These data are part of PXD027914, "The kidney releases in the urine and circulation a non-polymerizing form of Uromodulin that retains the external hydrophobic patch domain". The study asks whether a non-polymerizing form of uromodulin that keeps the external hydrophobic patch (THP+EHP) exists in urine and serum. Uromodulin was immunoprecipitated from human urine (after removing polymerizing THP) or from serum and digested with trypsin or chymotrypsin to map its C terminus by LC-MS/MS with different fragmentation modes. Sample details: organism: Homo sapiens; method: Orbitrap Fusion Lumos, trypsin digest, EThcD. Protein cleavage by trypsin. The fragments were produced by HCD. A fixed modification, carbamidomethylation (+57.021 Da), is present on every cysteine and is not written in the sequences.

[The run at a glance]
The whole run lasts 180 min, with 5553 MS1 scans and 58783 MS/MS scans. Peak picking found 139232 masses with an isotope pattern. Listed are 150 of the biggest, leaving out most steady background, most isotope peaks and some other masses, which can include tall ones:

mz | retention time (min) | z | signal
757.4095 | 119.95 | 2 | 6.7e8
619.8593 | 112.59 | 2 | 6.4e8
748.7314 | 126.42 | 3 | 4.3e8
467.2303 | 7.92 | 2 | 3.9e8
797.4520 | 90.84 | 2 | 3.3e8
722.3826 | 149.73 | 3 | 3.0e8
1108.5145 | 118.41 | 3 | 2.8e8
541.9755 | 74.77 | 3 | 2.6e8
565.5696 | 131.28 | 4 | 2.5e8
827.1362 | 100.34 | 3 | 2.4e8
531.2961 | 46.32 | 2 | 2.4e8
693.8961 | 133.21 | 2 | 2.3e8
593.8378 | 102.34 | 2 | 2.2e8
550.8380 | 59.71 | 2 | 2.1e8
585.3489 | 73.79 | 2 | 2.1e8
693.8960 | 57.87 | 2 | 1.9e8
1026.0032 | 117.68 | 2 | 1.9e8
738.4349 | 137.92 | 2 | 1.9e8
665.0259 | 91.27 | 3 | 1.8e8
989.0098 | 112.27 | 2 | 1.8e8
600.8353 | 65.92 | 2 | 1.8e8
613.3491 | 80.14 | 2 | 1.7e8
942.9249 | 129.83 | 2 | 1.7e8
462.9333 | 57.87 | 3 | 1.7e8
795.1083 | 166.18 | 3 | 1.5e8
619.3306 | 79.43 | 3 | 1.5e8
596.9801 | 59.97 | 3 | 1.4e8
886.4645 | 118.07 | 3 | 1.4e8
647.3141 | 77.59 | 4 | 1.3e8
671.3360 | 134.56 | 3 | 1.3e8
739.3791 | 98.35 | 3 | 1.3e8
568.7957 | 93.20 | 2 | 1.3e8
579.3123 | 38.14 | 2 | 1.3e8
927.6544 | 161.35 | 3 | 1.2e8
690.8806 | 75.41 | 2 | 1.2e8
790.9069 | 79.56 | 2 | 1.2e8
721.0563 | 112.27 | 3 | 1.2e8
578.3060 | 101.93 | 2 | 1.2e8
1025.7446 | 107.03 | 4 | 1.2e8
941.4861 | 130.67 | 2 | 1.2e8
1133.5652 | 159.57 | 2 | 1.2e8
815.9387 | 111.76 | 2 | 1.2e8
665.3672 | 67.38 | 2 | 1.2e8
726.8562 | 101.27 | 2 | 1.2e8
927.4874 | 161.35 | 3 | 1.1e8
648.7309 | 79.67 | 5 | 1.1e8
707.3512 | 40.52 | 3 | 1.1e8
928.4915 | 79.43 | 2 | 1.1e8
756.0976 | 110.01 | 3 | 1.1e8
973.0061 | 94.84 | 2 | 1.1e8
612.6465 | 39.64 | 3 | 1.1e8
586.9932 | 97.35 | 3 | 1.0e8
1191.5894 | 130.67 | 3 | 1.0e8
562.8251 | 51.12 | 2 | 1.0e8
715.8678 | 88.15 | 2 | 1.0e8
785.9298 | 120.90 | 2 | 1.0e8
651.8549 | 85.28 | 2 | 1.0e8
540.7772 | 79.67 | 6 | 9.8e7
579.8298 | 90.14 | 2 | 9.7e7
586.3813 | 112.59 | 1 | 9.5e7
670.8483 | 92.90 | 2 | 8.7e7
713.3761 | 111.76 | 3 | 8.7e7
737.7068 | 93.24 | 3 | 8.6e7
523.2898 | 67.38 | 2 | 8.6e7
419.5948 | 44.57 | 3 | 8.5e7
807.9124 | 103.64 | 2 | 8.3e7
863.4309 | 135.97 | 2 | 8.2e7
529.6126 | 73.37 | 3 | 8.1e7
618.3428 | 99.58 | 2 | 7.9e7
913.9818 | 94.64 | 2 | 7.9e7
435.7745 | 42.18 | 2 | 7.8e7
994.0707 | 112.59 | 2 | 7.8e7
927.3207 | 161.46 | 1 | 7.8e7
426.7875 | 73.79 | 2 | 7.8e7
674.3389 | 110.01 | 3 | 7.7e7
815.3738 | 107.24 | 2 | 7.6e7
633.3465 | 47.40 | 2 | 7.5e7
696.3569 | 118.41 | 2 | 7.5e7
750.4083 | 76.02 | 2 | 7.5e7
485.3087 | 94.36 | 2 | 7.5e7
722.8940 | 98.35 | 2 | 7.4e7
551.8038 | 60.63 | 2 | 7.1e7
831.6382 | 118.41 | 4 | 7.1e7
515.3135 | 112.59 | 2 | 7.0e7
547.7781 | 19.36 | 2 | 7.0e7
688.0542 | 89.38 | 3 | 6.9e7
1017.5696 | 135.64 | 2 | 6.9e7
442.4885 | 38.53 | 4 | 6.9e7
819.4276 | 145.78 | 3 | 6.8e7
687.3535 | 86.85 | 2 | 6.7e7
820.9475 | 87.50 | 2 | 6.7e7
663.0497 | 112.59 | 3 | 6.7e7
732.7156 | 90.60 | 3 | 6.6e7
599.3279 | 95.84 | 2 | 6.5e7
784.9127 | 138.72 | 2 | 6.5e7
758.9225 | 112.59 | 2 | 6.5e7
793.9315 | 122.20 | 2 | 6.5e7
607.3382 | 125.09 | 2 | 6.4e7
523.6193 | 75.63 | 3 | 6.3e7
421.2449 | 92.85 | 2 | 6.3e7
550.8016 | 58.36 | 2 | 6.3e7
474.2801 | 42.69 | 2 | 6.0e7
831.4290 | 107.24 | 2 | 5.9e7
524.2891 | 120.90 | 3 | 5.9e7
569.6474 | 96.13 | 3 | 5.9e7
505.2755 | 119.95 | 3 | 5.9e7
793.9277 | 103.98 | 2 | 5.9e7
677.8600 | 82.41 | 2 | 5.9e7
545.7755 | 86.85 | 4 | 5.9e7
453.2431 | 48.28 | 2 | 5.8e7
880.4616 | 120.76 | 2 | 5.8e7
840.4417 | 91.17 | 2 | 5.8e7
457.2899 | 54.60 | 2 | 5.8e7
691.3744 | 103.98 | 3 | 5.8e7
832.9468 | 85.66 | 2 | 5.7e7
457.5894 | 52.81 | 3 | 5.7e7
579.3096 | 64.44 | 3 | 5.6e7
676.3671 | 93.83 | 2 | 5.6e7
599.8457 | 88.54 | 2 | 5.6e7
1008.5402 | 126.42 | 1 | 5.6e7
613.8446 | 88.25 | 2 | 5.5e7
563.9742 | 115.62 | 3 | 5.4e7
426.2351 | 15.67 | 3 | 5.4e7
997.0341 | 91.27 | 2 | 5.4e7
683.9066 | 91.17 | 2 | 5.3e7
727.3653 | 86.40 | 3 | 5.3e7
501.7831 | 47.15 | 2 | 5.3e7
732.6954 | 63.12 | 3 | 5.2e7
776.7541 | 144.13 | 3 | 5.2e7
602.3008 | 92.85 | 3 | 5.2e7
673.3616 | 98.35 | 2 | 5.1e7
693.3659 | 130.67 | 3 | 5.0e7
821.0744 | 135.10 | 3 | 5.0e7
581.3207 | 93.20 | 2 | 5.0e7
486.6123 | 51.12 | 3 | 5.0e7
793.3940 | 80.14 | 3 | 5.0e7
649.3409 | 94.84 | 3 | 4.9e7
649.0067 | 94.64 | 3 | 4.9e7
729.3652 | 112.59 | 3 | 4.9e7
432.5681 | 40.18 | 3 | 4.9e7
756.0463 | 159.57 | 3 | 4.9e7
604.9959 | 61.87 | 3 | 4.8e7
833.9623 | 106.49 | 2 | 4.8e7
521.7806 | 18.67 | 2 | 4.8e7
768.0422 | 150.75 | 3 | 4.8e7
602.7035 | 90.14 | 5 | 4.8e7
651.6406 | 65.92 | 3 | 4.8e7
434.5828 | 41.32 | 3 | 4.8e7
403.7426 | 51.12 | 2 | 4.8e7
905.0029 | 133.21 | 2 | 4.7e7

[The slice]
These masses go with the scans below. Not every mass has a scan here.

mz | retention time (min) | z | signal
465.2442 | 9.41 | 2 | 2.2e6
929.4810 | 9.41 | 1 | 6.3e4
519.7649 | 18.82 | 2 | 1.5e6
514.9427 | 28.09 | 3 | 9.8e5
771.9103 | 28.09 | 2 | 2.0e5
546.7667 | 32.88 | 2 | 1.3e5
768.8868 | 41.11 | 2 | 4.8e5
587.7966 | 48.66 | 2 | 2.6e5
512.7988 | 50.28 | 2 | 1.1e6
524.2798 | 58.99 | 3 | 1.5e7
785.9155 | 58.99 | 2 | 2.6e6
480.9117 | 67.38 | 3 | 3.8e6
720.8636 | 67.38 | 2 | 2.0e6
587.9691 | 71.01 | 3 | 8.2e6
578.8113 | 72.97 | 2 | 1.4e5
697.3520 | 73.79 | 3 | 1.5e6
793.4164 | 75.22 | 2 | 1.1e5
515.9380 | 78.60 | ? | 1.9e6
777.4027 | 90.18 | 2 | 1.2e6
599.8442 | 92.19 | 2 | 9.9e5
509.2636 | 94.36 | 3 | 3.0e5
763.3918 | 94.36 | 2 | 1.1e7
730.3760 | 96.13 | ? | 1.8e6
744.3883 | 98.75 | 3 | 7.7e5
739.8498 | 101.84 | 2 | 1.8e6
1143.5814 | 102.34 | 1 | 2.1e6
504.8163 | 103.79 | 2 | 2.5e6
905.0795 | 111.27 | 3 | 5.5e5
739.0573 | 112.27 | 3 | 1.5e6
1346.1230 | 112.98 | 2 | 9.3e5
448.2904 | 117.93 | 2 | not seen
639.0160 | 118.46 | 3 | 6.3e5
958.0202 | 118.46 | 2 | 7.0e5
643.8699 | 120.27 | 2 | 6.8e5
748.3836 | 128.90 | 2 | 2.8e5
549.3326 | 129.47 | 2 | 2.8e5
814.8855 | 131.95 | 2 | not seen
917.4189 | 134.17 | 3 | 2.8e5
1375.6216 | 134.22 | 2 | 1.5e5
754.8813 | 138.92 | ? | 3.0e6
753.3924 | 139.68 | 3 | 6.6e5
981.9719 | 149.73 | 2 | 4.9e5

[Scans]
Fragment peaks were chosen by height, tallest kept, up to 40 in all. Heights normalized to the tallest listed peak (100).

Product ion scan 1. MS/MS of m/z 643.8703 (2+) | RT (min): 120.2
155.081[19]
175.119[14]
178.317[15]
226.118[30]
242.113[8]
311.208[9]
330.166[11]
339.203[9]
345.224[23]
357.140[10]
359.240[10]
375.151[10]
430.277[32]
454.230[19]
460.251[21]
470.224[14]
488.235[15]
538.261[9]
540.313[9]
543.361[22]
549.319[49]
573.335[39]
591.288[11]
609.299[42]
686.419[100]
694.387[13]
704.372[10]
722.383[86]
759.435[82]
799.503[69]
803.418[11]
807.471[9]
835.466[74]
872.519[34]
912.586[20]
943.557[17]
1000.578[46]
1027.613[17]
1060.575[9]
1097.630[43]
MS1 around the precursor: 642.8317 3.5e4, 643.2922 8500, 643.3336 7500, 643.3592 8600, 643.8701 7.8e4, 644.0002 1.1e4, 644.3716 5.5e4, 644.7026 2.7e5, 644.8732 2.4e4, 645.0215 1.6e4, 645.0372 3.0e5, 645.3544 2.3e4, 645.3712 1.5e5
Fragment annotation:
175.119  y1+ +R
345.224  y3+ +LG
460.251  y4+ +D
573.335  y5+ +I
686.419  y6+ +L
799.503  y7+ +I
912.586  y8+ +L
1027.613  y9+ +D
375.151  b4+
488.235  b5+ +L
242.113  b3-H2O+
357.140  b4-H2O+
470.224  b5-H2O+
330.166  internal TDL
Best hit: GTTDLILIDLGR
Estimated probability: 99%
Further peaks fit a co-eluting peptide: IAEHSALIPGALDTIAALR [z=3] - y3+ 359.240, y4+ 430.277, b5+ 538.261, y5+ 543.361, b6+ 609.299, b7+ 722.383, y7+ 759.435, b8+ 835.466, y8+ 872.519, y9+ 943.557, y10+ 1000.578, b11+ 1060.575, y11+ 1097.630

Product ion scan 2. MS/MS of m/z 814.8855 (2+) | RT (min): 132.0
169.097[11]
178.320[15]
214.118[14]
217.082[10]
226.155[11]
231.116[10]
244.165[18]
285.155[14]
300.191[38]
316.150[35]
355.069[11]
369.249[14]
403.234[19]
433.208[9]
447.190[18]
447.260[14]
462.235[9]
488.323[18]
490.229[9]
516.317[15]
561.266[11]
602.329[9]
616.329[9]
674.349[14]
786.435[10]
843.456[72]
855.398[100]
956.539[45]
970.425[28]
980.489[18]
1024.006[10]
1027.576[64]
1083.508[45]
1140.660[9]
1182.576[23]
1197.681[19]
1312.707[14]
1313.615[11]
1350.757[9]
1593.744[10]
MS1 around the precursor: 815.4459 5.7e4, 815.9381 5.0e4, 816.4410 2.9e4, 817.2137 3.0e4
Fragment annotation:
855.398  y7+
970.425  y8+ +D
1083.508  y9+ +L
1182.576  y10+ +V
1313.615  y11+ +M
217.082  b2+ +TD
316.150  b3+ +V
447.190  b4+ +M
Best hit: TDVMVLDPSSDFFR
Estimated probability: 90%
Further peaks fit a co-eluting peptide: IGFDGLAIGGLSVGEPK [z=2] - y2+ 244.165, b4+ 433.208, b5+ 490.229, y6+ 616.329, b7+ 674.349, y8+ 786.435, y9+ 843.456, y10+ 956.539, y11+ 1027.576, y12+ 1140.660, y13+ 1197.681, y14+ 1312.707

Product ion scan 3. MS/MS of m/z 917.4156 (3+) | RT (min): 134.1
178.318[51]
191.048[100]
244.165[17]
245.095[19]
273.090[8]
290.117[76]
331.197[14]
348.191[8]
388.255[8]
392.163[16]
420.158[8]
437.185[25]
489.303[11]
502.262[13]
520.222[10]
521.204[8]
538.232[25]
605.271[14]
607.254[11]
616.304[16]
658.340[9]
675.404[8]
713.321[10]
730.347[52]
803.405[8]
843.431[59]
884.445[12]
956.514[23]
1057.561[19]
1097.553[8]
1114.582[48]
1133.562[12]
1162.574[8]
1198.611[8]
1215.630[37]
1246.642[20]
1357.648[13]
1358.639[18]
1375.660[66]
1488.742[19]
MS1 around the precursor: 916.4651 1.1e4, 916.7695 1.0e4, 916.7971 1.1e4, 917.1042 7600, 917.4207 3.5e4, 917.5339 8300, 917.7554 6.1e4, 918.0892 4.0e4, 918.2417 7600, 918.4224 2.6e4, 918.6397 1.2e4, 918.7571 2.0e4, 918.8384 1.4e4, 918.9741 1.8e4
Fragment annotation:
244.165  y2+ +PK
331.197  y3+ +S
502.262  y5+ +GN
616.304  y6+ +N
730.347  y7+ +N
843.431  y8+ +L
956.514  y9+ +L
1057.561  y10+ +T
1114.582  y11+ +G
1215.630  y12+ +T
1375.660  y13+ +C
1488.742  y14+ +I
191.048  b1+ +[+43.0058]-M[+15.9949]
290.117  b2+ +V
437.185  b3+ +F
538.232  b4+ +T
713.321  y7-NH3+
1097.553  y11-NH3+
1198.611  y12-NH3+
1357.648  y13-H2O+
1358.639  y13-NH3+
520.222  b4-H2O+
607.254  b5-H2O+
348.191  internal VFT
Best hit: [+43.0058]-M[+15.9949]VFTSSADGGSYICTGTLLNNGNSPK
Estimated probability: 90%

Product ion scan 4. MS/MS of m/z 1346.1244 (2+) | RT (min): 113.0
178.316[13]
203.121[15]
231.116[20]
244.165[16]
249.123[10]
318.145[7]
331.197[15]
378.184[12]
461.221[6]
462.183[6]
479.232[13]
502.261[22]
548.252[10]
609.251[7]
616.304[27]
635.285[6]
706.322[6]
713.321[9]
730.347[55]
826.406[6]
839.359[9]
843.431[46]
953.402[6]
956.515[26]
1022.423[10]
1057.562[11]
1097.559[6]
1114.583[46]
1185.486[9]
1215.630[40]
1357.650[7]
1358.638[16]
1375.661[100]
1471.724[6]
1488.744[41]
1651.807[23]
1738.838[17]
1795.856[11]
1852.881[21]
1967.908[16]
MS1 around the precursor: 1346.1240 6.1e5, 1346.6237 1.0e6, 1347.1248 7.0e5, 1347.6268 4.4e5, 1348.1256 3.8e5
Against scan 3, the neutral mass is about 58.99 Da lighter. The peaks in common include that scan's y7+, y8+, y9+, y10+, y11+, y12+, y13+ and y14+. Shifted by that mass: scan 3's b3+ to 378.184, b4+ to 479.232.
Fragment annotation:
244.165  y2+ +PK
331.197  y3+ +S
502.261  y5+ +GN
616.304  y6+ +N
730.347  y7+ +N
843.431  y8+ +L
956.515  y9+ +L
1057.562  y10+ +T
1114.583  y11+ +G
1215.630  y12+ +T
1375.661  y13+ +C
1488.744  y14+ +I
1651.807  y15+ +Y
826.406  y15++
1738.838  y16+ +S
1795.856  y17+ +G
1852.881  y18+ +G
1967.908  y19+ +D
231.116  b2+ +MV
378.184  b3+ +F
479.232  b4+ +T
839.359  b8+
953.402  b10+ +GG
713.321  y7-NH3+
1097.559  y11-NH3+
1357.650  y13-H2O+
1358.638  y13-NH3+
1471.724  y14-NH3+
461.221  b4-H2O+
548.252  b5-H2O+
635.285  b6-H2O+
706.322  b7-H2O+
1022.423  b11-H2O+
1185.486  b12-H2O+
203.121  a2+
249.123  internal FT
Best hit: MVFTSSADGGSYICTGTLLNNGNSPK
Estimated probability: 99%

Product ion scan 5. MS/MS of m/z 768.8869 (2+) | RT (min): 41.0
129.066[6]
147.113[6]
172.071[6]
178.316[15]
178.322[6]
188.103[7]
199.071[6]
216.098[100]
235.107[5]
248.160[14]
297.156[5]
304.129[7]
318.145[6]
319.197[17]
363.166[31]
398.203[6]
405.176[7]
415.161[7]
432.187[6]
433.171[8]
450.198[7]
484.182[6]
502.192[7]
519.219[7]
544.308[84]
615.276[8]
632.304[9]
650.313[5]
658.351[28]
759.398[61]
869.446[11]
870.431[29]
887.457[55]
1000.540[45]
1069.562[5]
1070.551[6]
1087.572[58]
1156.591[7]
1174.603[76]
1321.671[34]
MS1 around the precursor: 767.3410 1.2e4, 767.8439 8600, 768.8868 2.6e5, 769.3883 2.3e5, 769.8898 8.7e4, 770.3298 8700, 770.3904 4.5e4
Fragment annotation:
147.113  y1+ +K
248.160  y2+ +T
319.197  y3+ +A
544.308  y5+ +PQ
658.351  y6+ +N
759.398  y7+ +T
887.457  y8+ +Q
1000.540  y9+ +L
1087.572  y10+ +S
1174.603  y11+ +S
1321.671  y12+ +F
216.098  b2+ +TN
363.166  b3+ +F
450.198  b4+ +S
650.313  b6+ +SL
869.446  y8-H2O+
870.431  y8-NH3+
1069.562  y10-H2O+
1070.551  y10-NH3+
1156.591  y11-H2O+
199.071  b2-NH3+
432.187  b4-H2O+
433.171  b4-NH3+
519.219  b5-H2O+
632.304  b6-H2O+
188.103  a2+
235.107  internal FS
297.156  internal PQA
398.203  internal PQAT
Best hit: TNFSSLQTNPQATK
Estimated probability: 99%

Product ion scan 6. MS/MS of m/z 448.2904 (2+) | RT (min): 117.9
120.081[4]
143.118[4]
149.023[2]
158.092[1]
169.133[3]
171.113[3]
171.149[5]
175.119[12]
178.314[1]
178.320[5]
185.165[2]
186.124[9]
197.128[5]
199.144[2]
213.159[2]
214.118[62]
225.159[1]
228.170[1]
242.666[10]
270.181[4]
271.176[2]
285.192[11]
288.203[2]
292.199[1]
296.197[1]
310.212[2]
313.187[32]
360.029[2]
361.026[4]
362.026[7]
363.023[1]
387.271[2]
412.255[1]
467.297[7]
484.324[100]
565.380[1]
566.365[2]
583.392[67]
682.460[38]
Fragment annotation:
175.119  y1+ +R
288.203  y2+ +L
387.271  y3+ +V
484.324  y4+ +P
242.666  y4++
583.392  y5+ +V
292.199  y5++
682.460  y6+ +V
214.118  b2+ +[+43.0058]-GL
313.187  b3+ +V
412.255  b4+ +V
158.092  y1-NH3+
271.176  y2-NH3+
467.297  y4-NH3+
566.365  y5-NH3+
186.124  a2+
285.192  a3+
169.133  internal VP-CO
171.149  internal VV-CO
185.165  internal LV-CO
197.128  internal VP
199.144  internal VV
213.159  internal LV
296.197  internal VVP
310.212  internal PVL
Best hit: [+43.0058]-GLVVPVLR
Estimated probability: 85%
Lower-ranked matches: none of these [15%]

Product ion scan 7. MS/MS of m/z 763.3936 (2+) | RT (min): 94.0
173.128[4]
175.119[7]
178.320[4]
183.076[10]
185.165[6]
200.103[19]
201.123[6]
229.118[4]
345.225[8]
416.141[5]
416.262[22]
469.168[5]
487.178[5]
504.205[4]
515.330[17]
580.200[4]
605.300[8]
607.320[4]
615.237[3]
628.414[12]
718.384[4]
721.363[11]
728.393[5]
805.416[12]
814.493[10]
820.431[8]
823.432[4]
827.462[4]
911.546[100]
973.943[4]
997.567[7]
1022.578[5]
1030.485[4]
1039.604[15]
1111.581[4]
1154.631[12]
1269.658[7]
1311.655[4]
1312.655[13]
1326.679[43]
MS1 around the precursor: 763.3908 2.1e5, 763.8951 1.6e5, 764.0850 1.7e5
Fragment annotation:
175.119  y1+ +R
345.225  y3+ +GI
416.262  y4+ +A
515.330  y5+ +V
628.414  y6+ +L
814.493  y7+ +W
911.546  y8+ +P
1039.604  y9+ +Q
1154.631  y10+ +D
1269.658  y11+ +D
1326.679  y12+ +G
200.103  b2+ +AQ
487.178  b5+ +GDD
615.237  b6+ +Q
1022.578  y9-NH3+
183.076  b2-NH3+
469.168  b5-H2O+
416.141  internal QGDD
Best hit: AQGDDQPWLVAGIR
Estimated probability: 99%

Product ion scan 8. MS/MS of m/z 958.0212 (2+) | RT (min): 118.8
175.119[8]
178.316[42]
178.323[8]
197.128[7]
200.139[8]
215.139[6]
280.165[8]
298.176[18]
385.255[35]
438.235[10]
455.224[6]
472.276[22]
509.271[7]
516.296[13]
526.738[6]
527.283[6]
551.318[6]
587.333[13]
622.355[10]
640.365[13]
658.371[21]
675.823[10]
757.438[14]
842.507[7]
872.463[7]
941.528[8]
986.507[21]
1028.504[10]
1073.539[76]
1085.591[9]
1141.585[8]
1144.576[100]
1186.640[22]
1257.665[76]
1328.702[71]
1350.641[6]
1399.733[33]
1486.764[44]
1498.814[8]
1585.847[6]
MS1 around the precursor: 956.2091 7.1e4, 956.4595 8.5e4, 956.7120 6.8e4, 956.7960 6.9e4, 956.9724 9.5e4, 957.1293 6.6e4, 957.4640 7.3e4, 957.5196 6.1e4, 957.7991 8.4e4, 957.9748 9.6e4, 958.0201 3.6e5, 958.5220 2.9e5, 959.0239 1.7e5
Fragment annotation:
175.119  y1+ +R
385.255  y3+ +PI
757.438  y7+
872.463  y8+ +D
986.507  y9+ +N
1073.539  y10+ +S
1144.576  y11+ +A
1486.764  y15+
215.139  b2+ +LT
516.296  b5+ +TLS
587.333  b6+ +A
658.371  b7+ +A
1257.665  b13+
1328.702  b14+ +A
1399.733  b15+ +A
197.128  b2-H2O+
298.176  b3-H2O+
640.365  b7-H2O+
Best hit: LTTLSAALASNDVAAMPIR
Estimated probability: 99%

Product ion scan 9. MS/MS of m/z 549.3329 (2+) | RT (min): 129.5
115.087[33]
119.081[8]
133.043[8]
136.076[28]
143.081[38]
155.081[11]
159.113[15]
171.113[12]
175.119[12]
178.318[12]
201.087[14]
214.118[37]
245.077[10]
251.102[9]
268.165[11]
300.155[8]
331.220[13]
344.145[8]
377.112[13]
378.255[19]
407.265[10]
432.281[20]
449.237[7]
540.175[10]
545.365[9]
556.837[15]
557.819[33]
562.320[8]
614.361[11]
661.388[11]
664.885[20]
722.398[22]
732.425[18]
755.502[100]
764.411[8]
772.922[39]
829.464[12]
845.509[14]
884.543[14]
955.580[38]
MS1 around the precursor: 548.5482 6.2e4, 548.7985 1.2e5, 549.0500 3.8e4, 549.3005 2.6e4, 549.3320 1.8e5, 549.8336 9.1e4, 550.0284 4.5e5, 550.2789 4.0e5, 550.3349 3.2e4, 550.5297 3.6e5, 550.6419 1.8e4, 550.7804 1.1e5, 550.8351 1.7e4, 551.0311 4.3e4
Fragment annotation:
432.281  y4+
545.365  y5+ +I
755.502  y7+ +PL
378.255  y7++
884.543  y8+ +E
955.580  y9+ +A
143.081  b1+ +[+43.0058]-V
214.118  b2+ +A
115.087  a1+
201.087  internal AE
Best hit: [+43.0058]-VAEPLITLAK
Estimated probability: 80%
Lower-ranked matches: none of these [20%]

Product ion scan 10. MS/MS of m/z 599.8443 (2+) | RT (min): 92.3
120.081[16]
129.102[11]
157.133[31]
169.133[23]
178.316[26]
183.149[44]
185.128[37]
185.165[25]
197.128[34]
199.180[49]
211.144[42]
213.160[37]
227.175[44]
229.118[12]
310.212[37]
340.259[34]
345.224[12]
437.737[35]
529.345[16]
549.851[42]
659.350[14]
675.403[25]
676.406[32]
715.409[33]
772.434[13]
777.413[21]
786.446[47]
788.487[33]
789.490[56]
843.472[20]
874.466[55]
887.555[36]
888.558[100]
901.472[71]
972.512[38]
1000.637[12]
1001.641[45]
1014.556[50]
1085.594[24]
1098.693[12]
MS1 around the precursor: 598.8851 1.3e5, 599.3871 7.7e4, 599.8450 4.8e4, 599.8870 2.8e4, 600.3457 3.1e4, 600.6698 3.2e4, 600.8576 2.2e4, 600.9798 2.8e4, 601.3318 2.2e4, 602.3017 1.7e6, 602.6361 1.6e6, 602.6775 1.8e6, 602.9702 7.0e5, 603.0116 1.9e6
Fragment annotation:
345.224  y3+ +GLR
529.345  y5+ +AI
715.409  y7+ +DA
786.446  y8+ +A
901.472  y9+ +D
1014.556  y10+ +L
1085.594  y11+ +A
185.128  b2+ +LA
157.133  a2+
Best hit: LALDADAAIGLR
Estimated probability: 99%
Further peaks fit a co-eluting peptide: VPIVITSLGAVK [z=2] - b2+ 197.128, b3+ 310.212, y7+ 675.403, y8+ 788.487, y9+ 887.555, y10+ 1000.637

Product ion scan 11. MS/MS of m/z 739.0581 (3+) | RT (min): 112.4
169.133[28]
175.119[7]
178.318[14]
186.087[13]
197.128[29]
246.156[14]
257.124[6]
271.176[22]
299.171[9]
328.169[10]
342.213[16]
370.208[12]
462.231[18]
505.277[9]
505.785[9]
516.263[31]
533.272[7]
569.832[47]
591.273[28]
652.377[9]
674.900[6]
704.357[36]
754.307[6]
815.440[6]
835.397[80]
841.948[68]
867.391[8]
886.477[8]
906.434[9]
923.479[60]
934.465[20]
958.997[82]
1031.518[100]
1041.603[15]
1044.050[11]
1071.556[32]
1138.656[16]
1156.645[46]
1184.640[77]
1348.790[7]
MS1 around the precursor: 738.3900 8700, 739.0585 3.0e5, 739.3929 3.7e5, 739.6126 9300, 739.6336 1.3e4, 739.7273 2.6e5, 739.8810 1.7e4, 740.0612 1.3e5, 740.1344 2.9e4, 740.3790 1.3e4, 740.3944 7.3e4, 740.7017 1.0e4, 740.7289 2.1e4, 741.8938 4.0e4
Fragment annotation:
175.119  y1+ +R
246.156  y2+ +A
462.231  y4+ +SE
591.273  y5+ +E
704.357  y6+ +L
835.397  y7+ +M
934.465  y8+ +V
1031.518  y9+ +P
516.263  y9++
841.948  y15++
923.479  y16++ +Y
958.997  y17++ +A
1044.050  y19++ +GL
186.087  b3+ +GAG
299.171  b4+ +L
370.208  b5+ +A
533.272  b6+ +Y
1071.556  b11+
1184.640  b12+ +I
271.176  a4+
342.213  a5+
505.277  a6+
1156.645  a12+
169.133  internal PV-CO
197.128  internal PV
328.169  internal PVM
652.377  internal PIRDGI
Best hit: GAGLAYPIRDGIPVMLESEAR
Estimated probability: 99%

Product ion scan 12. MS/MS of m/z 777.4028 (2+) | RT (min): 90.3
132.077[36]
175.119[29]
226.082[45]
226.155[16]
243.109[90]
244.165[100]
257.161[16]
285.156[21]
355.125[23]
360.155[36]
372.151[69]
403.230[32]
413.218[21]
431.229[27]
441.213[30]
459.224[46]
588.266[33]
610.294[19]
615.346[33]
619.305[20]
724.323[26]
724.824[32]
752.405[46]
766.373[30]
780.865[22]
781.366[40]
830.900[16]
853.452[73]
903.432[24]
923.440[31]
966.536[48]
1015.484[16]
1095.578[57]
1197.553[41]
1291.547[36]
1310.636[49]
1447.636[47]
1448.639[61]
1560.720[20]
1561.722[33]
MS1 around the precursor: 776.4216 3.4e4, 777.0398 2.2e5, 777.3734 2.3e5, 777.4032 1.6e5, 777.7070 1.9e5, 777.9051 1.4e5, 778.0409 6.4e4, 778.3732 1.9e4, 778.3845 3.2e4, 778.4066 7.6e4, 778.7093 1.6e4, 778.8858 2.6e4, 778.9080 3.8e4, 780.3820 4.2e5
Fragment annotation:
244.165  y2+ +PK
615.346  y6+
752.405  y7+ +H
853.452  y8+ +T
966.536  y9+ +L
1095.578  y10+ +E
360.155  b3+ +[-17.0265]-QFT
459.224  b4+ +V
588.266  b5+ +E
1197.553  b11+
1310.636  b12+ +L
226.155  y2-H2O+
441.213  b4-H2O+
431.229  a4+
285.156  internal GNL
Best hit: [-17.0265]-QFTVELTHSGNLPK
Estimated probability: 99%
Further peaks fit a co-eluting peptide: NQELGGAVLGVNNCHFTDLDR [z=3] - y1+ 175.119, b2+ 243.109, b3+ 372.151, y3+ 403.230, y5+ 619.305, y6+ 766.373, y7+ 903.432, y10+ 1291.547, y12+ 1447.636, y13+ 1560.720

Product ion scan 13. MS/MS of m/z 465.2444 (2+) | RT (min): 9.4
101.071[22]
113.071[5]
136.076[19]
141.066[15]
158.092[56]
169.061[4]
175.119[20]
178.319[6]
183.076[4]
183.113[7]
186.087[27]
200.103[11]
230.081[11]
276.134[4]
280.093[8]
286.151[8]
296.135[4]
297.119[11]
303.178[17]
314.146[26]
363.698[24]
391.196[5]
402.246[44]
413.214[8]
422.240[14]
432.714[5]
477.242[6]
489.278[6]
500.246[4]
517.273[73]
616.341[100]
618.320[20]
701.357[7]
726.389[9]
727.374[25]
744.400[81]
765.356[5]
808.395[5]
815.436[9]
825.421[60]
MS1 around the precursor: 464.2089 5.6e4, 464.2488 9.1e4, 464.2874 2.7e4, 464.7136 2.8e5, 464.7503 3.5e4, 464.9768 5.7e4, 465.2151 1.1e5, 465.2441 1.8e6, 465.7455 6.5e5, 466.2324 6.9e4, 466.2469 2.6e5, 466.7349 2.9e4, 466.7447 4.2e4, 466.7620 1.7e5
Fragment annotation:
175.119  y1+ +R
303.178  y2+ +Q
402.246  y3+ +V
517.273  y4+ +D
616.341  y5+ +V
744.400  y6+ +Q
815.436  y7+ +A
186.087  b2+ +NA
314.146  b3+ +Q
413.214  b4+ +V
500.246  y4-NH3+
726.389  y6-H2O+
727.374  y6-NH3+
363.698  y6-H2O++
169.061  b2-NH3+
296.135  b3-H2O+
297.119  b3-NH3+
158.092  a2+
286.151  a3+
200.103  internal AQ
101.071  Imm-Q
Best hit: NAQVDVQR
Estimated probability: 99%

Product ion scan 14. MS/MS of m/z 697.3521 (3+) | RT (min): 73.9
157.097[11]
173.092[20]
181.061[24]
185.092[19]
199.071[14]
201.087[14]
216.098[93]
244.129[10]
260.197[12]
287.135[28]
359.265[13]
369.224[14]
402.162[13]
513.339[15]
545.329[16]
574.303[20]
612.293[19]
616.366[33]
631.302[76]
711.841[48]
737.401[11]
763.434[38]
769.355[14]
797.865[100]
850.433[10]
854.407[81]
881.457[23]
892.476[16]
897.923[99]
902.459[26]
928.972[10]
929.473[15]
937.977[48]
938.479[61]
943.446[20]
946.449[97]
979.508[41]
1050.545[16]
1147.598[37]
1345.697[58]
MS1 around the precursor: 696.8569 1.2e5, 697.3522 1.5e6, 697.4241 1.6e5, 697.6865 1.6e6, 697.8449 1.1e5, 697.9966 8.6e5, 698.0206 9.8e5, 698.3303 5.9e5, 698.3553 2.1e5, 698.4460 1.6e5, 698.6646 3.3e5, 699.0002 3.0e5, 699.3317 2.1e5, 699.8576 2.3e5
Fragment annotation:
260.197  y2+ +LK
359.265  y3+ +V
545.329  y5+ +AD
616.366  y6+ +A
763.434  y7+ +F
892.476  y8+ +E
979.508  y9+ +S
1050.545  y10+ +A
1147.598  y11+ +P
574.303  y11++
1345.697  y13+ +PT
737.401  y14++ +K
902.459  y17++ +SQD
937.977  y18++ +A
216.098  b2+ +SQ
287.135  b3+ +A
943.446  b9+
850.433  y16-NH3++
928.972  y18-H2O++
929.473  y18-NH3++
199.071  b2-NH3+
244.129  internal DK
402.162  internal ASQD
938.479  y18++ isotope
Best hit: SQASQDKPTPASEFAADVLK
Estimated probability: 99%

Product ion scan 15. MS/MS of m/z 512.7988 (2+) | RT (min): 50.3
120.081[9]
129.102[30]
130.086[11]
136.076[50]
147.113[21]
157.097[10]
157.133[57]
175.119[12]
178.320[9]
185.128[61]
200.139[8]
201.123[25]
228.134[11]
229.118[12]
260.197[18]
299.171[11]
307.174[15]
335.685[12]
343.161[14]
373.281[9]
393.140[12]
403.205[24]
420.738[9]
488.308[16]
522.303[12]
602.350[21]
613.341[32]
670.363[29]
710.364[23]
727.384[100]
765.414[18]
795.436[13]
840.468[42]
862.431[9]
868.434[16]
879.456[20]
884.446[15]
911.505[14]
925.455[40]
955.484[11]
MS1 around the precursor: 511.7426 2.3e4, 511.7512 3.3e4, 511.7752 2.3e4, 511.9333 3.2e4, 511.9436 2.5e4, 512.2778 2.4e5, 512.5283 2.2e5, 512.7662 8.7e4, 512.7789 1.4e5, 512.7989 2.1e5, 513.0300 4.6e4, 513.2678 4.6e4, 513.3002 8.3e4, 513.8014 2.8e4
Fragment annotation:
175.119  y1+ +R
403.205  y4+ +GNG
613.341  y6+ +PI
307.174  y6++
670.363  y7+ +G
335.685  y7++
727.384  y8+ +G
840.468  y9+ +L
420.738  y9++
911.505  y10+ +A
185.128  b2+ +LA
710.364  y8-NH3+
157.133  a2+
228.134  internal LGG
Best hit: LALGGPIGNGR
Estimated probability: 75%
Lower-ranked matches: LALGGPLGNGR [25%]
The sequence fits with Ile and with Leu.
Further peaks fit a co-eluting peptide: LANEKPKGETVNYNDLLK [z=4] - y1+ 147.113, y2+ 260.197, b3+ 299.171, y3+ 373.281, y4+ 488.308, y5+ 602.350, y6+ 765.414, y7+ 879.456

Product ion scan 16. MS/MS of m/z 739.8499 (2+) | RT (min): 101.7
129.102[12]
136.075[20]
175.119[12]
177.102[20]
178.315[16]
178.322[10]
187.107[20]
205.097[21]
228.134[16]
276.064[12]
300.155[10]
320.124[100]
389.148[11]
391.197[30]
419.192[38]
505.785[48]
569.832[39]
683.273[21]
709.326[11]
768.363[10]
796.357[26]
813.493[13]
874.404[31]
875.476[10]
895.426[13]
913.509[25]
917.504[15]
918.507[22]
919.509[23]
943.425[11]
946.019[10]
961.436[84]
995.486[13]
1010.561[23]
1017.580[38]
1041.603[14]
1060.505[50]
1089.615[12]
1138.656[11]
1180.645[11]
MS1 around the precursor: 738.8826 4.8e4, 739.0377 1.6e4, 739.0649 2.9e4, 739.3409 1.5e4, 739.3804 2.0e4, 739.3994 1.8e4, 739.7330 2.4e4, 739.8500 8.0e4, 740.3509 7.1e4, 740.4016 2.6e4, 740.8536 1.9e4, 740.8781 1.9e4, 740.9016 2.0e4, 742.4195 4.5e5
Fragment annotation:
874.404  y8+
961.436  y9+ +S
1060.505  y10+ +V
205.097  b2+ +GF
320.124  b3+ +D
419.192  b4+ +V
943.425  y9-H2O+
177.102  a2+
391.197  a4+
Best hit: GFDVVSGGTENHLF
Estimated probability: 90%

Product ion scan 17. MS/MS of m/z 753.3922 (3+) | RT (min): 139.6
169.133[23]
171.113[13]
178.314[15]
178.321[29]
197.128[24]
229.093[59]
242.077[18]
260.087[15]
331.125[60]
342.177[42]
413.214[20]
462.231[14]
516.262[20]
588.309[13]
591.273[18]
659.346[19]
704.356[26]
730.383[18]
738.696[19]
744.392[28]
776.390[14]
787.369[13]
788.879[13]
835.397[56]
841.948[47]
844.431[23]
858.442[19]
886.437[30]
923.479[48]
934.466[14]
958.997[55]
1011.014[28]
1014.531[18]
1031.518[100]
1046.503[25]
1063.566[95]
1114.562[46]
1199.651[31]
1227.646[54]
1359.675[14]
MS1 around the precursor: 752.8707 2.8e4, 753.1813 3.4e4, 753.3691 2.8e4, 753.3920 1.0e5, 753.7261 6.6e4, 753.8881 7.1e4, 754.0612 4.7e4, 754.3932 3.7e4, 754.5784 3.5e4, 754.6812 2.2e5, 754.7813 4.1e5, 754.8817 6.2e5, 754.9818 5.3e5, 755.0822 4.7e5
Against scan 11, this peptide measures about 43.00 Da heavier. Recurring here: scan 11's y6+, y7+, y8+, y9+, y9++, y15++, y16++ and y17++. Shifted by that mass: that scan's b3+ to 229.093, b4+ to 342.177, b5+ to 413.214, b11+ to 1114.562, b12+ to 1227.646.
Fragment annotation:
462.231  y4+
591.273  y5+ +E
704.356  y6+ +L
835.397  y7+ +M
934.466  y8+ +V
1031.518  y9+ +P
516.262  y9++
841.948  y15++
923.479  y16++ +Y
958.997  y17++ +A
229.093  b3+ +[+43.0058]-GAG
342.177  b4+ +L
413.214  b5+ +A
1114.562  b11+
1227.646  b12+ +I
1199.651  a12+
169.133  internal PV-CO
171.113  internal GL
197.128  internal PV
Best hit: [+43.0058]-GAGLAYPIRDGIPVMLESEAR
Estimated probability: 80%
Lower-ranked matches: none of these [20%]

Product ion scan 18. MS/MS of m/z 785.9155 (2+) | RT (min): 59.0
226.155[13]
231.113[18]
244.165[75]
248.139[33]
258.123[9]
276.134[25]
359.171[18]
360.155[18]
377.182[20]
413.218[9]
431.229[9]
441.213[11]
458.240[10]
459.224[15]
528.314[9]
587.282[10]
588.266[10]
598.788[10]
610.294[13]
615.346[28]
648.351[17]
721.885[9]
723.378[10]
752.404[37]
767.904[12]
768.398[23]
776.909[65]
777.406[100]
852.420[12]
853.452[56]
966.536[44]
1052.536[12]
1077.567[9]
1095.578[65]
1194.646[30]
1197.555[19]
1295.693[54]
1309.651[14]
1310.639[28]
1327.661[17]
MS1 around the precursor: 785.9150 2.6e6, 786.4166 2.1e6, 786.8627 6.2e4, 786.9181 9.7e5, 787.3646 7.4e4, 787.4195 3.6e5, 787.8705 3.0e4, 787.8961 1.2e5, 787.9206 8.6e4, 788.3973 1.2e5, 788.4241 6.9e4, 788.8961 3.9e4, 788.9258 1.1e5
Relative to scan 12, the neutral mass is about 17.03 Da heavier. Recurring here: that scan's y2+, y6+, y7+, y8+, y9+ and y10+. Shifted by that mass: scan 12's b3+ to 377.182, b12+ to 1327.661.
Fragment annotation:
244.165  y2+ +PK
528.314  y5+ +GNL
615.346  y6+ +S
752.404  y7+ +H
853.452  y8+ +T
966.536  y9+ +L
1095.578  y10+ +E
1194.646  y11+ +V
1295.693  y12+ +T
648.351  y12++
721.885  y13++ +F
276.134  b2+ +QF
377.182  b3+ +T
1327.661  b12+
226.155  y2-H2O+
1077.567  y10-H2O+
258.123  b2-H2O+
359.171  b3-H2O+
360.155  b3-NH3+
458.240  b4-H2O+
459.224  b4-NH3+
587.282  b5-H2O+
588.266  b5-NH3+
1197.555  b11-NH3+
598.788  b11-H2O++
1309.651  b12-H2O+
1310.639  b12-NH3+
248.139  a2+
776.909  precursor-H2O++
777.406  precursor-NH3++
Best hit: QFTVELTHSGNLPK
Estimated probability: 99%

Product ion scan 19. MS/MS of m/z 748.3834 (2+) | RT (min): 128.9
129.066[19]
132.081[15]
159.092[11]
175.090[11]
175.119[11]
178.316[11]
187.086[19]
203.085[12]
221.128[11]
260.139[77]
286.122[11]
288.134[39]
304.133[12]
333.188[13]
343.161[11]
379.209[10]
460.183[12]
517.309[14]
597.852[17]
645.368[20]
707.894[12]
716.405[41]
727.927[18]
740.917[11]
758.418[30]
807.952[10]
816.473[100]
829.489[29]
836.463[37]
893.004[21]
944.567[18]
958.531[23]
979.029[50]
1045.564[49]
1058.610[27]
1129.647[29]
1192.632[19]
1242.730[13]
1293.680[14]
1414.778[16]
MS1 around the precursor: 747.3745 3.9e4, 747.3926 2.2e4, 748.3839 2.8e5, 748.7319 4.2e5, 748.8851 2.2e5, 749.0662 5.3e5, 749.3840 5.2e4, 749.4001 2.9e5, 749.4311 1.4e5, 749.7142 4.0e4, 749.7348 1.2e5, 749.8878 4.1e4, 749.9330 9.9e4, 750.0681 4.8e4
Fragment annotation:
175.119  y1+ +R
333.188  y3+ +SA
517.309  y5+ +AL
645.368  y6+ +Q
716.405  y7+ +A
829.489  y8+ +L
958.531  y9+ +E
1045.564  y10+ +S
1192.632  y11+ +F
1293.680  y12+ +T
203.085  b2+ +AM
304.133  b3+ +T
286.122  b3-H2O+
175.090  a2+
Best hit: AMTFSELAQALSAR
Estimated probability: 99%
Further peaks fit a co-eluting peptide: TWGDLGVTGDLANKPVQLFGR [z=3] - b2+ 288.134, y3+ 379.209, b4+ 460.183, y7+ 816.473, y8+ 944.567, y9+ 1058.610, y10+ 1129.647, y11+ 1242.730, y13+ 1414.778

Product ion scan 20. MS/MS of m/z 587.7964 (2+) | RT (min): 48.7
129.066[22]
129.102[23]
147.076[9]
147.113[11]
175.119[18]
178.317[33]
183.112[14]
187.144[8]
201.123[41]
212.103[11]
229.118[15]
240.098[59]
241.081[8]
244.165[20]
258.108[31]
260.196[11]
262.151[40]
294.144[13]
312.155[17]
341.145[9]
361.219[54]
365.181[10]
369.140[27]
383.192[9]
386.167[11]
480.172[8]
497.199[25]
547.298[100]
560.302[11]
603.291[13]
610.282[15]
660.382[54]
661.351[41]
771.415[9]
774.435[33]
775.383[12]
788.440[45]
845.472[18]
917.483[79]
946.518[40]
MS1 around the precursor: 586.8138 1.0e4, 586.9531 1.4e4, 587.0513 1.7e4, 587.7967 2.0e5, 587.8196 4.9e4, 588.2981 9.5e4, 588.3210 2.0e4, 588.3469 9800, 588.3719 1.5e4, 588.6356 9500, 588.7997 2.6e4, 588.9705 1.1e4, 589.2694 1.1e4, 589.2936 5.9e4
Fragment annotation:
175.119  y1+ +R
262.151  y2+ +S
361.219  y3+ +V
547.298  y4+ +W
660.382  y5+ +L
788.440  y6+ +Q
917.483  y7+ +E
258.108  b2+ +EQ
771.415  y6-NH3+
240.098  b2-H2O+
241.081  b2-NH3+
369.140  b3-H2O+
497.199  b4-H2O+
610.282  b5-H2O+
386.167  internal QEQ
Best hit: EQEQLWVSR
Estimated probability: 99%

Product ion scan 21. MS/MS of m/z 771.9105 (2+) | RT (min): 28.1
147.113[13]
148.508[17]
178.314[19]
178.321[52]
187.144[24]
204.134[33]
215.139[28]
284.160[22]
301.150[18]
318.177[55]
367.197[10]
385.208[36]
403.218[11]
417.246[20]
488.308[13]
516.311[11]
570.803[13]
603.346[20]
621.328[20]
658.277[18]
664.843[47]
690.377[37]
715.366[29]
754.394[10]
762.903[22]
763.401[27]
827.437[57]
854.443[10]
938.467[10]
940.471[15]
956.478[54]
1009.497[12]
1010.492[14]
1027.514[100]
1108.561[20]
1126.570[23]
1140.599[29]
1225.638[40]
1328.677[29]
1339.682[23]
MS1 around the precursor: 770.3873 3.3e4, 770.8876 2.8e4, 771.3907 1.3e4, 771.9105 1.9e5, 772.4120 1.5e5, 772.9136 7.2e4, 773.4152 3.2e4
Fragment annotation:
147.113  y1+ +K
204.134  y2+ +G
318.177  y3+ +N
417.246  y4+ +V
603.346  y6+ +SV
690.377  y7+ +S
827.437  y8+ +H
956.478  y9+ +E
1140.599  y11+ +LA
570.803  y11++
621.328  y12++ +T
1328.677  y13+ +S
664.843  y13++
715.366  y14++ +T
215.139  b2+ +LT
403.218  b4+ +ST
940.471  b9+
1126.570  b11+ +SV
1225.638  b12+ +V
1339.682  b13+ +N
301.150  y3-NH3+
938.467  y9-H2O+
1010.492  y10-NH3+
284.160  b3-H2O+
385.208  b4-H2O+
1009.497  b10-H2O+
1108.561  b11-H2O+
187.144  a2+
762.903  precursor-H2O++
763.401  precursor-NH3++
Best hit: LTSTLAEHSSVVNGK
Estimated probability: 99%

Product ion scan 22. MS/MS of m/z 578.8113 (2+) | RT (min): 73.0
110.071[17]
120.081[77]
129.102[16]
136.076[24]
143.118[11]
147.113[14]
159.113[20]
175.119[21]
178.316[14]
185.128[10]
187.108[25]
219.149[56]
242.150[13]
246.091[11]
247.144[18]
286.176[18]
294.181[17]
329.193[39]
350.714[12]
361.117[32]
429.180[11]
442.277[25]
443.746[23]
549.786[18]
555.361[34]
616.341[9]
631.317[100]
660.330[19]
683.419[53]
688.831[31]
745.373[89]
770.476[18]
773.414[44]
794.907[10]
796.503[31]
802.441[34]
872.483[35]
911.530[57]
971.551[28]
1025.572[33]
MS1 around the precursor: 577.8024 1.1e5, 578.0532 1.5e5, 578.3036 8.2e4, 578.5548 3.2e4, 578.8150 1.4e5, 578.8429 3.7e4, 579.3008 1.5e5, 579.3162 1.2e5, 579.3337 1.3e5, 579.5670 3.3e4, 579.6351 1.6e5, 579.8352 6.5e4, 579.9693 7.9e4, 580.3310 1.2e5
Fragment annotation:
175.119  y1+ +R
329.193  y3+ +GP
442.277  y4+ +L
555.361  y5+ +L
683.419  y6+ +Q
796.503  y7+ +L
911.530  y8+ +D
1025.572  y9+ +N
246.091  b2+ +MN
361.117  b3+ +D
Best hit: MNDLQLLGPR
Estimated probability: 99%

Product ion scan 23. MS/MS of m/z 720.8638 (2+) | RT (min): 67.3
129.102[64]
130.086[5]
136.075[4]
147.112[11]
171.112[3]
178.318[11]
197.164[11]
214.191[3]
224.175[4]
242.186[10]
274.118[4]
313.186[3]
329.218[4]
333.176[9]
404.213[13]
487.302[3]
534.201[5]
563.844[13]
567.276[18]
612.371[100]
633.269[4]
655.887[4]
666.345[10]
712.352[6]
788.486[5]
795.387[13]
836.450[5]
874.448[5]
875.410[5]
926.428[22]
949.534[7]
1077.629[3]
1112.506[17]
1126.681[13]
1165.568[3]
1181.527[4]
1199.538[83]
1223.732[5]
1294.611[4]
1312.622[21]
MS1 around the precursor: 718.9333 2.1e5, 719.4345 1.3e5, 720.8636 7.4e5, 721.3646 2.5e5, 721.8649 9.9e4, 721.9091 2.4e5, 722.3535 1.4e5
Fragment annotation:
147.112  y1+ +K
333.176  y3+ +GE
404.213  y4+ +A
567.276  y5+ +Y
666.345  y6+ +V
795.387  y7+ +E
926.428  y8+ +M
1112.506  y9+ +W
1199.538  y10+ +S
1312.622  y11+ +I
242.186  b2+ +KI
329.218  b3+ +S
874.448  b7+
1165.568  b10+ +YAG
1294.611  b11+ +E
129.102  y1-H2O+
130.086  y1-NH3+
1181.527  y10-H2O+
224.175  b2-H2O+
214.191  a2+
712.352  precursor-NH3++
274.118  internal SW
534.201  internal SWME
136.075  Imm-Y
Best hit: KISWMEVYAGEK
Estimated probability: 99%

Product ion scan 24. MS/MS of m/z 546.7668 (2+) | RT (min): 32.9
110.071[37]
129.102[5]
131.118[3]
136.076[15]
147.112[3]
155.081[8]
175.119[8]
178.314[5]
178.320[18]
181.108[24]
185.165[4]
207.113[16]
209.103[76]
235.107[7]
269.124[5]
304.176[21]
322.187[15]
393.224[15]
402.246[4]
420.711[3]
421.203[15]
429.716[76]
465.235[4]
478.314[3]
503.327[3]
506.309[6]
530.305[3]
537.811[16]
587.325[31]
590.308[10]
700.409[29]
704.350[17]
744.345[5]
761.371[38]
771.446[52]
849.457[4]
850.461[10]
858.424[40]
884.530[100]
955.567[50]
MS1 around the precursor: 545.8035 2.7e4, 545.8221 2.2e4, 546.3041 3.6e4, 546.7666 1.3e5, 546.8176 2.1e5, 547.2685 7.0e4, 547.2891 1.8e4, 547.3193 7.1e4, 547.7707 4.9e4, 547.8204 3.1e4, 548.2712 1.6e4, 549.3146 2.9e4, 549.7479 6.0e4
Fragment annotation:
175.119  y1+ +R
402.246  y3+ +NI
590.308  y5+ +GM
704.350  y6+ +N
761.371  y7+ +G
858.424  y8+ +P
429.716  y8++
465.235  y9++ +A
235.107  b2+ +YA
744.345  y7-NH3+
421.203  y8-NH3++
207.113  a2+
269.124  internal PGN
136.076  Imm-Y
Best hit: YAPGNGMNIR
Estimated probability: 99%
Further peaks fit a co-eluting peptide: HALALGGQLGR [z=2] - b2+ 209.103, b3+ 322.187, b4+ 393.224, b5+ 506.309, y5+ 530.305, y6+ 587.325, y7+ 700.409, y8+ 771.446, y9+ 884.530, y10+ 955.567

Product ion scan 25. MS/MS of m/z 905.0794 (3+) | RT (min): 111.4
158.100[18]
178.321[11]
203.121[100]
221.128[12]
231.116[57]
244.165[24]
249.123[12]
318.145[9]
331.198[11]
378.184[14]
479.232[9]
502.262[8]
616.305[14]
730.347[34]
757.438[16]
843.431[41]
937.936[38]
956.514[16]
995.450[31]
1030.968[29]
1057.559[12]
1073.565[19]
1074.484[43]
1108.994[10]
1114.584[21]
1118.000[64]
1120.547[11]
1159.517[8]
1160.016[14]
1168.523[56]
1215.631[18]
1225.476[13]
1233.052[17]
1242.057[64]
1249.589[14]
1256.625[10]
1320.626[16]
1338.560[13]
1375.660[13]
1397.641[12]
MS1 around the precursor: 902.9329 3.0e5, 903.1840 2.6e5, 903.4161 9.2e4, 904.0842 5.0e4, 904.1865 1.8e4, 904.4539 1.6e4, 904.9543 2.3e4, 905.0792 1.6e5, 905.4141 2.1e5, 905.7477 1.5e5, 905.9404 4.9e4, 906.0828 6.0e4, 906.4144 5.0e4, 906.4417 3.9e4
Compared with scan 4, this peptide measures about 21.98 Da heavier. Shared peaks include scan 4's y6+, y7+, y8+, y9+, y10+, y11+, y12+ and y13+.
Fragment annotation:
244.165  y2+ +PK
331.198  y3+ +S
502.262  y5+ +GN
616.305  y6+ +N
730.347  y7+ +N
843.431  y8+ +L
956.514  y9+ +L
1057.559  y10+ +T
1114.584  y11+ +G
1215.631  y12+ +T
1375.660  y13+ +C
995.450  y19++
1030.968  y20++ +A
1074.484  y21++ +S
1118.000  y22++ +S
1168.523  y23++ +T
1242.057  y24++ +F
231.116  b2+ +MV
378.184  b3+ +F
479.232  b4+ +T
1225.476  b12+
1338.560  b13+ +I
1108.994  y22-H2O++
1159.517  y23-H2O++
1160.016  y23-NH3++
1233.052  y24-H2O++
203.121  a2+
221.128  internal FT-CO
249.123  internal FT
Best hit: MVFTSSADGGSYICTGTLLNNGNSPK and a sodium ion in place of a proton (+21.982 Da), position not fixed by the fragments
Estimated probability: 90%

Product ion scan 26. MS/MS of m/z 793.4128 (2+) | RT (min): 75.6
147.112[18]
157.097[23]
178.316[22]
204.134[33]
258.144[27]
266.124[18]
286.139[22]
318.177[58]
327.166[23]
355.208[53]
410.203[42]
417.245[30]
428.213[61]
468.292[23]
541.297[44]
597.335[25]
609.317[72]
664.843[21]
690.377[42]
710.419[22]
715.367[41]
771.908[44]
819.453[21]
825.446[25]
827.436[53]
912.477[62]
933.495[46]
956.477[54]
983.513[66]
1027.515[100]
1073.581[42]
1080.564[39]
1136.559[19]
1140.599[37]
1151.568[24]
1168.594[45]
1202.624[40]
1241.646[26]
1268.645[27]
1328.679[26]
Against scan 21, the neutral mass is about 43.00 Da heavier. Shared peaks include that scan's y4+, y7+, y8+, y9+, y11+, y13+, y13++ and y14++. Shifted by that mass: scan 21's b2+ to 258.144, b12+ to 1268.645.
Fragment annotation:
147.112  y1+ +K
204.134  y2+ +G
318.177  y3+ +N
417.245  y4+ +V
690.377  y7+ +SSV
827.436  y8+ +H
956.477  y9+ +E
1027.515  y10+ +A
1140.599  y11+ +L
1241.646  y12+ +T
1328.679  y13+ +S
664.843  y13++
715.367  y14++ +T
157.097  b1+ +[+43.0058]-L
258.144  b2+ +T
1268.645  b12+
327.166  b3-H2O+
428.213  b4-H2O+
541.297  b5-H2O+
1151.568  b11-H2O+
Best hit: [+43.0058]-LTSTLAEHSSVVNGK
Estimated probability: 85%
Lower-ranked matches: none of these [15%]

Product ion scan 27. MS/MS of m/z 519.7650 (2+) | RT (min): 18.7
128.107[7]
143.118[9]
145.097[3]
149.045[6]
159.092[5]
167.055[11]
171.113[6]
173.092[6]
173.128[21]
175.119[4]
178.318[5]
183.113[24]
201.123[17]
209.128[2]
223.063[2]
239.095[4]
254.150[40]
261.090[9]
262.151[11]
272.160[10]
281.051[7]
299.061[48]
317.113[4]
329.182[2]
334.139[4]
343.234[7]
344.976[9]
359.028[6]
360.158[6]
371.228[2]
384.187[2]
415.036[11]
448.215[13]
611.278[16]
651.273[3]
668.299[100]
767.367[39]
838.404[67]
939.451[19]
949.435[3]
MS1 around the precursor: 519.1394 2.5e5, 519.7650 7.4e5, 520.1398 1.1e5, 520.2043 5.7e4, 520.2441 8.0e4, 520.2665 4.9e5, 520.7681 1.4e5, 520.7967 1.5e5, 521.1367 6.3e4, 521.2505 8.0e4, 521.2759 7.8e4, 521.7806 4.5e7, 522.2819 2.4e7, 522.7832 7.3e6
Fragment annotation:
175.119  y1+ +R
262.151  y2+ +S
448.215  y4+ +GE
611.278  y5+ +Y
668.299  y6+ +G
767.367  y7+ +V
384.187  y7++
838.404  y8+ +A
939.451  y9+ +T
201.123  b2+ +VT
272.160  b3+ +A
371.228  b4+ +V
651.273  y6-NH3+
183.113  b2-H2O+
254.150  b3-H2O+
173.128  a2+
343.234  a4+
143.118  internal AV-CO
145.097  internal TA-CO
171.113  internal AV
173.092  internal TA
329.182  internal TAVG
Best hit: VTAVGYGESR
Estimated probability: 99%

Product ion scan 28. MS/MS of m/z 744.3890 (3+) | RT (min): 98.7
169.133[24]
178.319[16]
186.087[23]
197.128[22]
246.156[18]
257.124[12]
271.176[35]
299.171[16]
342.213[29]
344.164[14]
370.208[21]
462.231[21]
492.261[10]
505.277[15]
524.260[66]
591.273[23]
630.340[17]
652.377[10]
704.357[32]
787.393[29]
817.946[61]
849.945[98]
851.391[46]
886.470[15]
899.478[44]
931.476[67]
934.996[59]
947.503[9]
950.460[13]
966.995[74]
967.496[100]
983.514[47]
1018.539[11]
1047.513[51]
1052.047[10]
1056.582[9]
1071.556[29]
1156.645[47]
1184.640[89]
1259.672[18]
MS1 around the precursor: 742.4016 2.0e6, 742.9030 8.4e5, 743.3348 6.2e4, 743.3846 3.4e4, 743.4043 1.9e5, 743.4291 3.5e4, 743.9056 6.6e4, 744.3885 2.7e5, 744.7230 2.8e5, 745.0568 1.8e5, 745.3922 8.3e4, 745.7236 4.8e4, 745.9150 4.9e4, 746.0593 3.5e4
Against scan 11, the neutral mass is about 15.99 Da heavier. Recurring here: scan 11's b4+, b5+, b11+, b12+, y2+, y4+, y5+ and y6+. Shifted by that mass, divided by the ion's charge: scan 11's y7+ to 851.391, y8+ to 950.460, y9+ to 1047.513, y9++ to 524.260, y15++ to 849.945.
Fragment annotation:
246.156  y2+ +AR
462.231  y4+ +SE
591.273  y5+ +E
704.357  y6+ +L
851.391  y7+ +M[+15.9949]
950.460  y8+ +V
1047.513  y9+ +P
524.260  y9++
849.945  y15++
931.476  y16++ +Y
966.995  y17++ +A
1052.047  y19++ +GL
186.087  b3+ +GAG
299.171  b4+ +L
370.208  b5+ +A
1071.556  b11+
1184.640  b12+ +I
787.393  y7-CH4SO+
983.514  y9-CH4SO+
492.261  y9-CH4SO++
817.946  y15-CH4SO++
899.478  y16-CH4SO++
934.996  y17-CH4SO++
271.176  a4+
342.213  a5+
1156.645  a12+
169.133  internal PV-CO
197.128  internal PV
344.164  internal PVM[+15.9949]
652.377  internal PIRDGI
967.496  y17++ isotope
Best hit: GAGLAYPIRDGIPVM[+15.9949]LESEAR
Estimated probability: 99%

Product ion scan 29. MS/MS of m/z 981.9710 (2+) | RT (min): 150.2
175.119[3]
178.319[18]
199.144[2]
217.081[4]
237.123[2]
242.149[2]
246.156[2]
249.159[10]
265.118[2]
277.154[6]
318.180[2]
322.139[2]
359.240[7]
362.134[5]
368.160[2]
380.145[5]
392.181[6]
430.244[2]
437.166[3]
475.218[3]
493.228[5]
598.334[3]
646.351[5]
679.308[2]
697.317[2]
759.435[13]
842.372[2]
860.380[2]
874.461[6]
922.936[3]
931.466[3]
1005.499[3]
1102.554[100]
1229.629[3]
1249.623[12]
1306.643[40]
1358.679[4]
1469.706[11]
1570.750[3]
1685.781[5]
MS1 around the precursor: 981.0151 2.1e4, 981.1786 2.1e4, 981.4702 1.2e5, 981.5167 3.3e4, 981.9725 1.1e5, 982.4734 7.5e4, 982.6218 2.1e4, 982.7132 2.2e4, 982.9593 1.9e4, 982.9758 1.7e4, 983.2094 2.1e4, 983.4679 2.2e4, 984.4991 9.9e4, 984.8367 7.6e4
Fragment annotation: no assignments
Best hit: no confident match

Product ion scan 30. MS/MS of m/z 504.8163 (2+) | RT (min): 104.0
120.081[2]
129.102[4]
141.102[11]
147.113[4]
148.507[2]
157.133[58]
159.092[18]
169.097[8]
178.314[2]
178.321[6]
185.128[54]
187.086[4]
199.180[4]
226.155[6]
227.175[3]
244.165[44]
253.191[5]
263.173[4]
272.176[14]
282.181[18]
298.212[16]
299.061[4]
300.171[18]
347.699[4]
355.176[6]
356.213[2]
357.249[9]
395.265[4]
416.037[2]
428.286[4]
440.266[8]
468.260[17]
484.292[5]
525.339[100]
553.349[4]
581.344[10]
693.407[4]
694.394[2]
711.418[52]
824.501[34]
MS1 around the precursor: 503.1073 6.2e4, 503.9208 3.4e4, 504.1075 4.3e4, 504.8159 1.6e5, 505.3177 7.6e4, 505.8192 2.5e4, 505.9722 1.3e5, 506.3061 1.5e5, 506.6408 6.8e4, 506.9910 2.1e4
Fragment annotation:
147.113  y1+ +K
244.165  y2+ +P
357.249  y3+ +L
428.286  y4+ +A
525.339  y5+ +P
263.173  y5++
711.418  y6+ +W
356.213  y6++
824.501  y7+ +L
185.128  b2+ +AL
298.212  b3+ +L
484.292  b4+ +W
581.344  b5+ +P
129.102  y1-H2O+
226.155  y2-H2O+
694.394  y6-NH3+
347.699  y6-NH3++
157.133  a2+
553.349  a5+
141.102  internal PA-CO
169.097  internal PA
199.180  internal LL-CO
227.175  internal LL
272.176  internal LW-CO
282.181  internal PAL
300.171  internal LW
355.176  internal WPA
468.260  internal LWPA
159.092  Imm-W
Best hit: ALLWPALPK
Estimated probability: 99%

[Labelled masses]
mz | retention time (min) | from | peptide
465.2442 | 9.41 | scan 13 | NAQVDVQR
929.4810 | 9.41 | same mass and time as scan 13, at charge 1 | NAQVDVQR
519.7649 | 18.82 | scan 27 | VTAVGYGESR
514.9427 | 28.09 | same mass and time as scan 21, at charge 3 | LTSTLAEHSSVVNGK
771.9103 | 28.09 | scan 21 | LTSTLAEHSSVVNGK
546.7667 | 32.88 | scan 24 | YAPGNGMNIR
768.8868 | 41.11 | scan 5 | TNFSSLQTNPQATK
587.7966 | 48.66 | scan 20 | EQEQLWVSR
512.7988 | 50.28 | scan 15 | LALGGPIGNGR (I or L uncertain)
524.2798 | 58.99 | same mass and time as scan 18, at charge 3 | QFTVELTHSGNLPK
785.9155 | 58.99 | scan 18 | QFTVELTHSGNLPK
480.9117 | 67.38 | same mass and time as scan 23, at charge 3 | KISWMEVYAGEK
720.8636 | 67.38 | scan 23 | KISWMEVYAGEK
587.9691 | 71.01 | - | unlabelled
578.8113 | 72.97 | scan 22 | MNDLQLLGPR
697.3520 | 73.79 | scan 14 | SQASQDKPTPASEFAADVLK
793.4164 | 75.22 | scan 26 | [+43.0058]-LTSTLAEHSSVVNGK
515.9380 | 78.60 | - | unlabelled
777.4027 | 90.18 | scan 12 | [-17.0265]-QFTVELTHSGNLPK
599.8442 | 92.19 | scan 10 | LALDADAAIGLR
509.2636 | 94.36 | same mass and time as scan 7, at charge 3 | AQGDDQPWLVAGIR
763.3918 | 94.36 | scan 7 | AQGDDQPWLVAGIR
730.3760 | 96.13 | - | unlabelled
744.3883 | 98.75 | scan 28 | GAGLAYPIRDGIPVM[+15.9949]LESEAR
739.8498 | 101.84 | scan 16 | GFDVVSGGTENHLF
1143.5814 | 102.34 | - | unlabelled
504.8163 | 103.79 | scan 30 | ALLWPALPK
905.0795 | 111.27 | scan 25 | MVFTSSADGGSYICTGTLLNNGNSPK plus a sodium ion in place of a proton (+21.982 Da), site not determined
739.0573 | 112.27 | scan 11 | GAGLAYPIRDGIPVMLESEAR
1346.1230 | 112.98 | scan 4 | MVFTSSADGGSYICTGTLLNNGNSPK
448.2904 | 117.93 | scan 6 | [+43.0058]-GLVVPVLR
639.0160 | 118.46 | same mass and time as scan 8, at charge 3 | LTTLSAALASNDVAAMPIR
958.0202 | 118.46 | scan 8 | LTTLSAALASNDVAAMPIR
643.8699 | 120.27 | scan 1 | GTTDLILIDLGR
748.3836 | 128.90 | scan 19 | AMTFSELAQALSAR
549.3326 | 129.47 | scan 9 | [+43.0058]-VAEPLITLAK (uncertain)
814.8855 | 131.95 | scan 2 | TDVMVLDPSSDFFR
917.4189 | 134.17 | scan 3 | [+43.0058]-M[+15.9949]VFTSSADGGSYICTGTLLNNGNSPK
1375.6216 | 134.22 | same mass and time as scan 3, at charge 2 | [+43.0058]-M[+15.9949]VFTSSADGGSYICTGTLLNNGNSPK
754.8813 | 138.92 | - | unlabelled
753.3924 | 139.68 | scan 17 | [+43.0058]-GAGLAYPIRDGIPVMLESEAR (uncertain)
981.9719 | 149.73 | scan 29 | unlabelled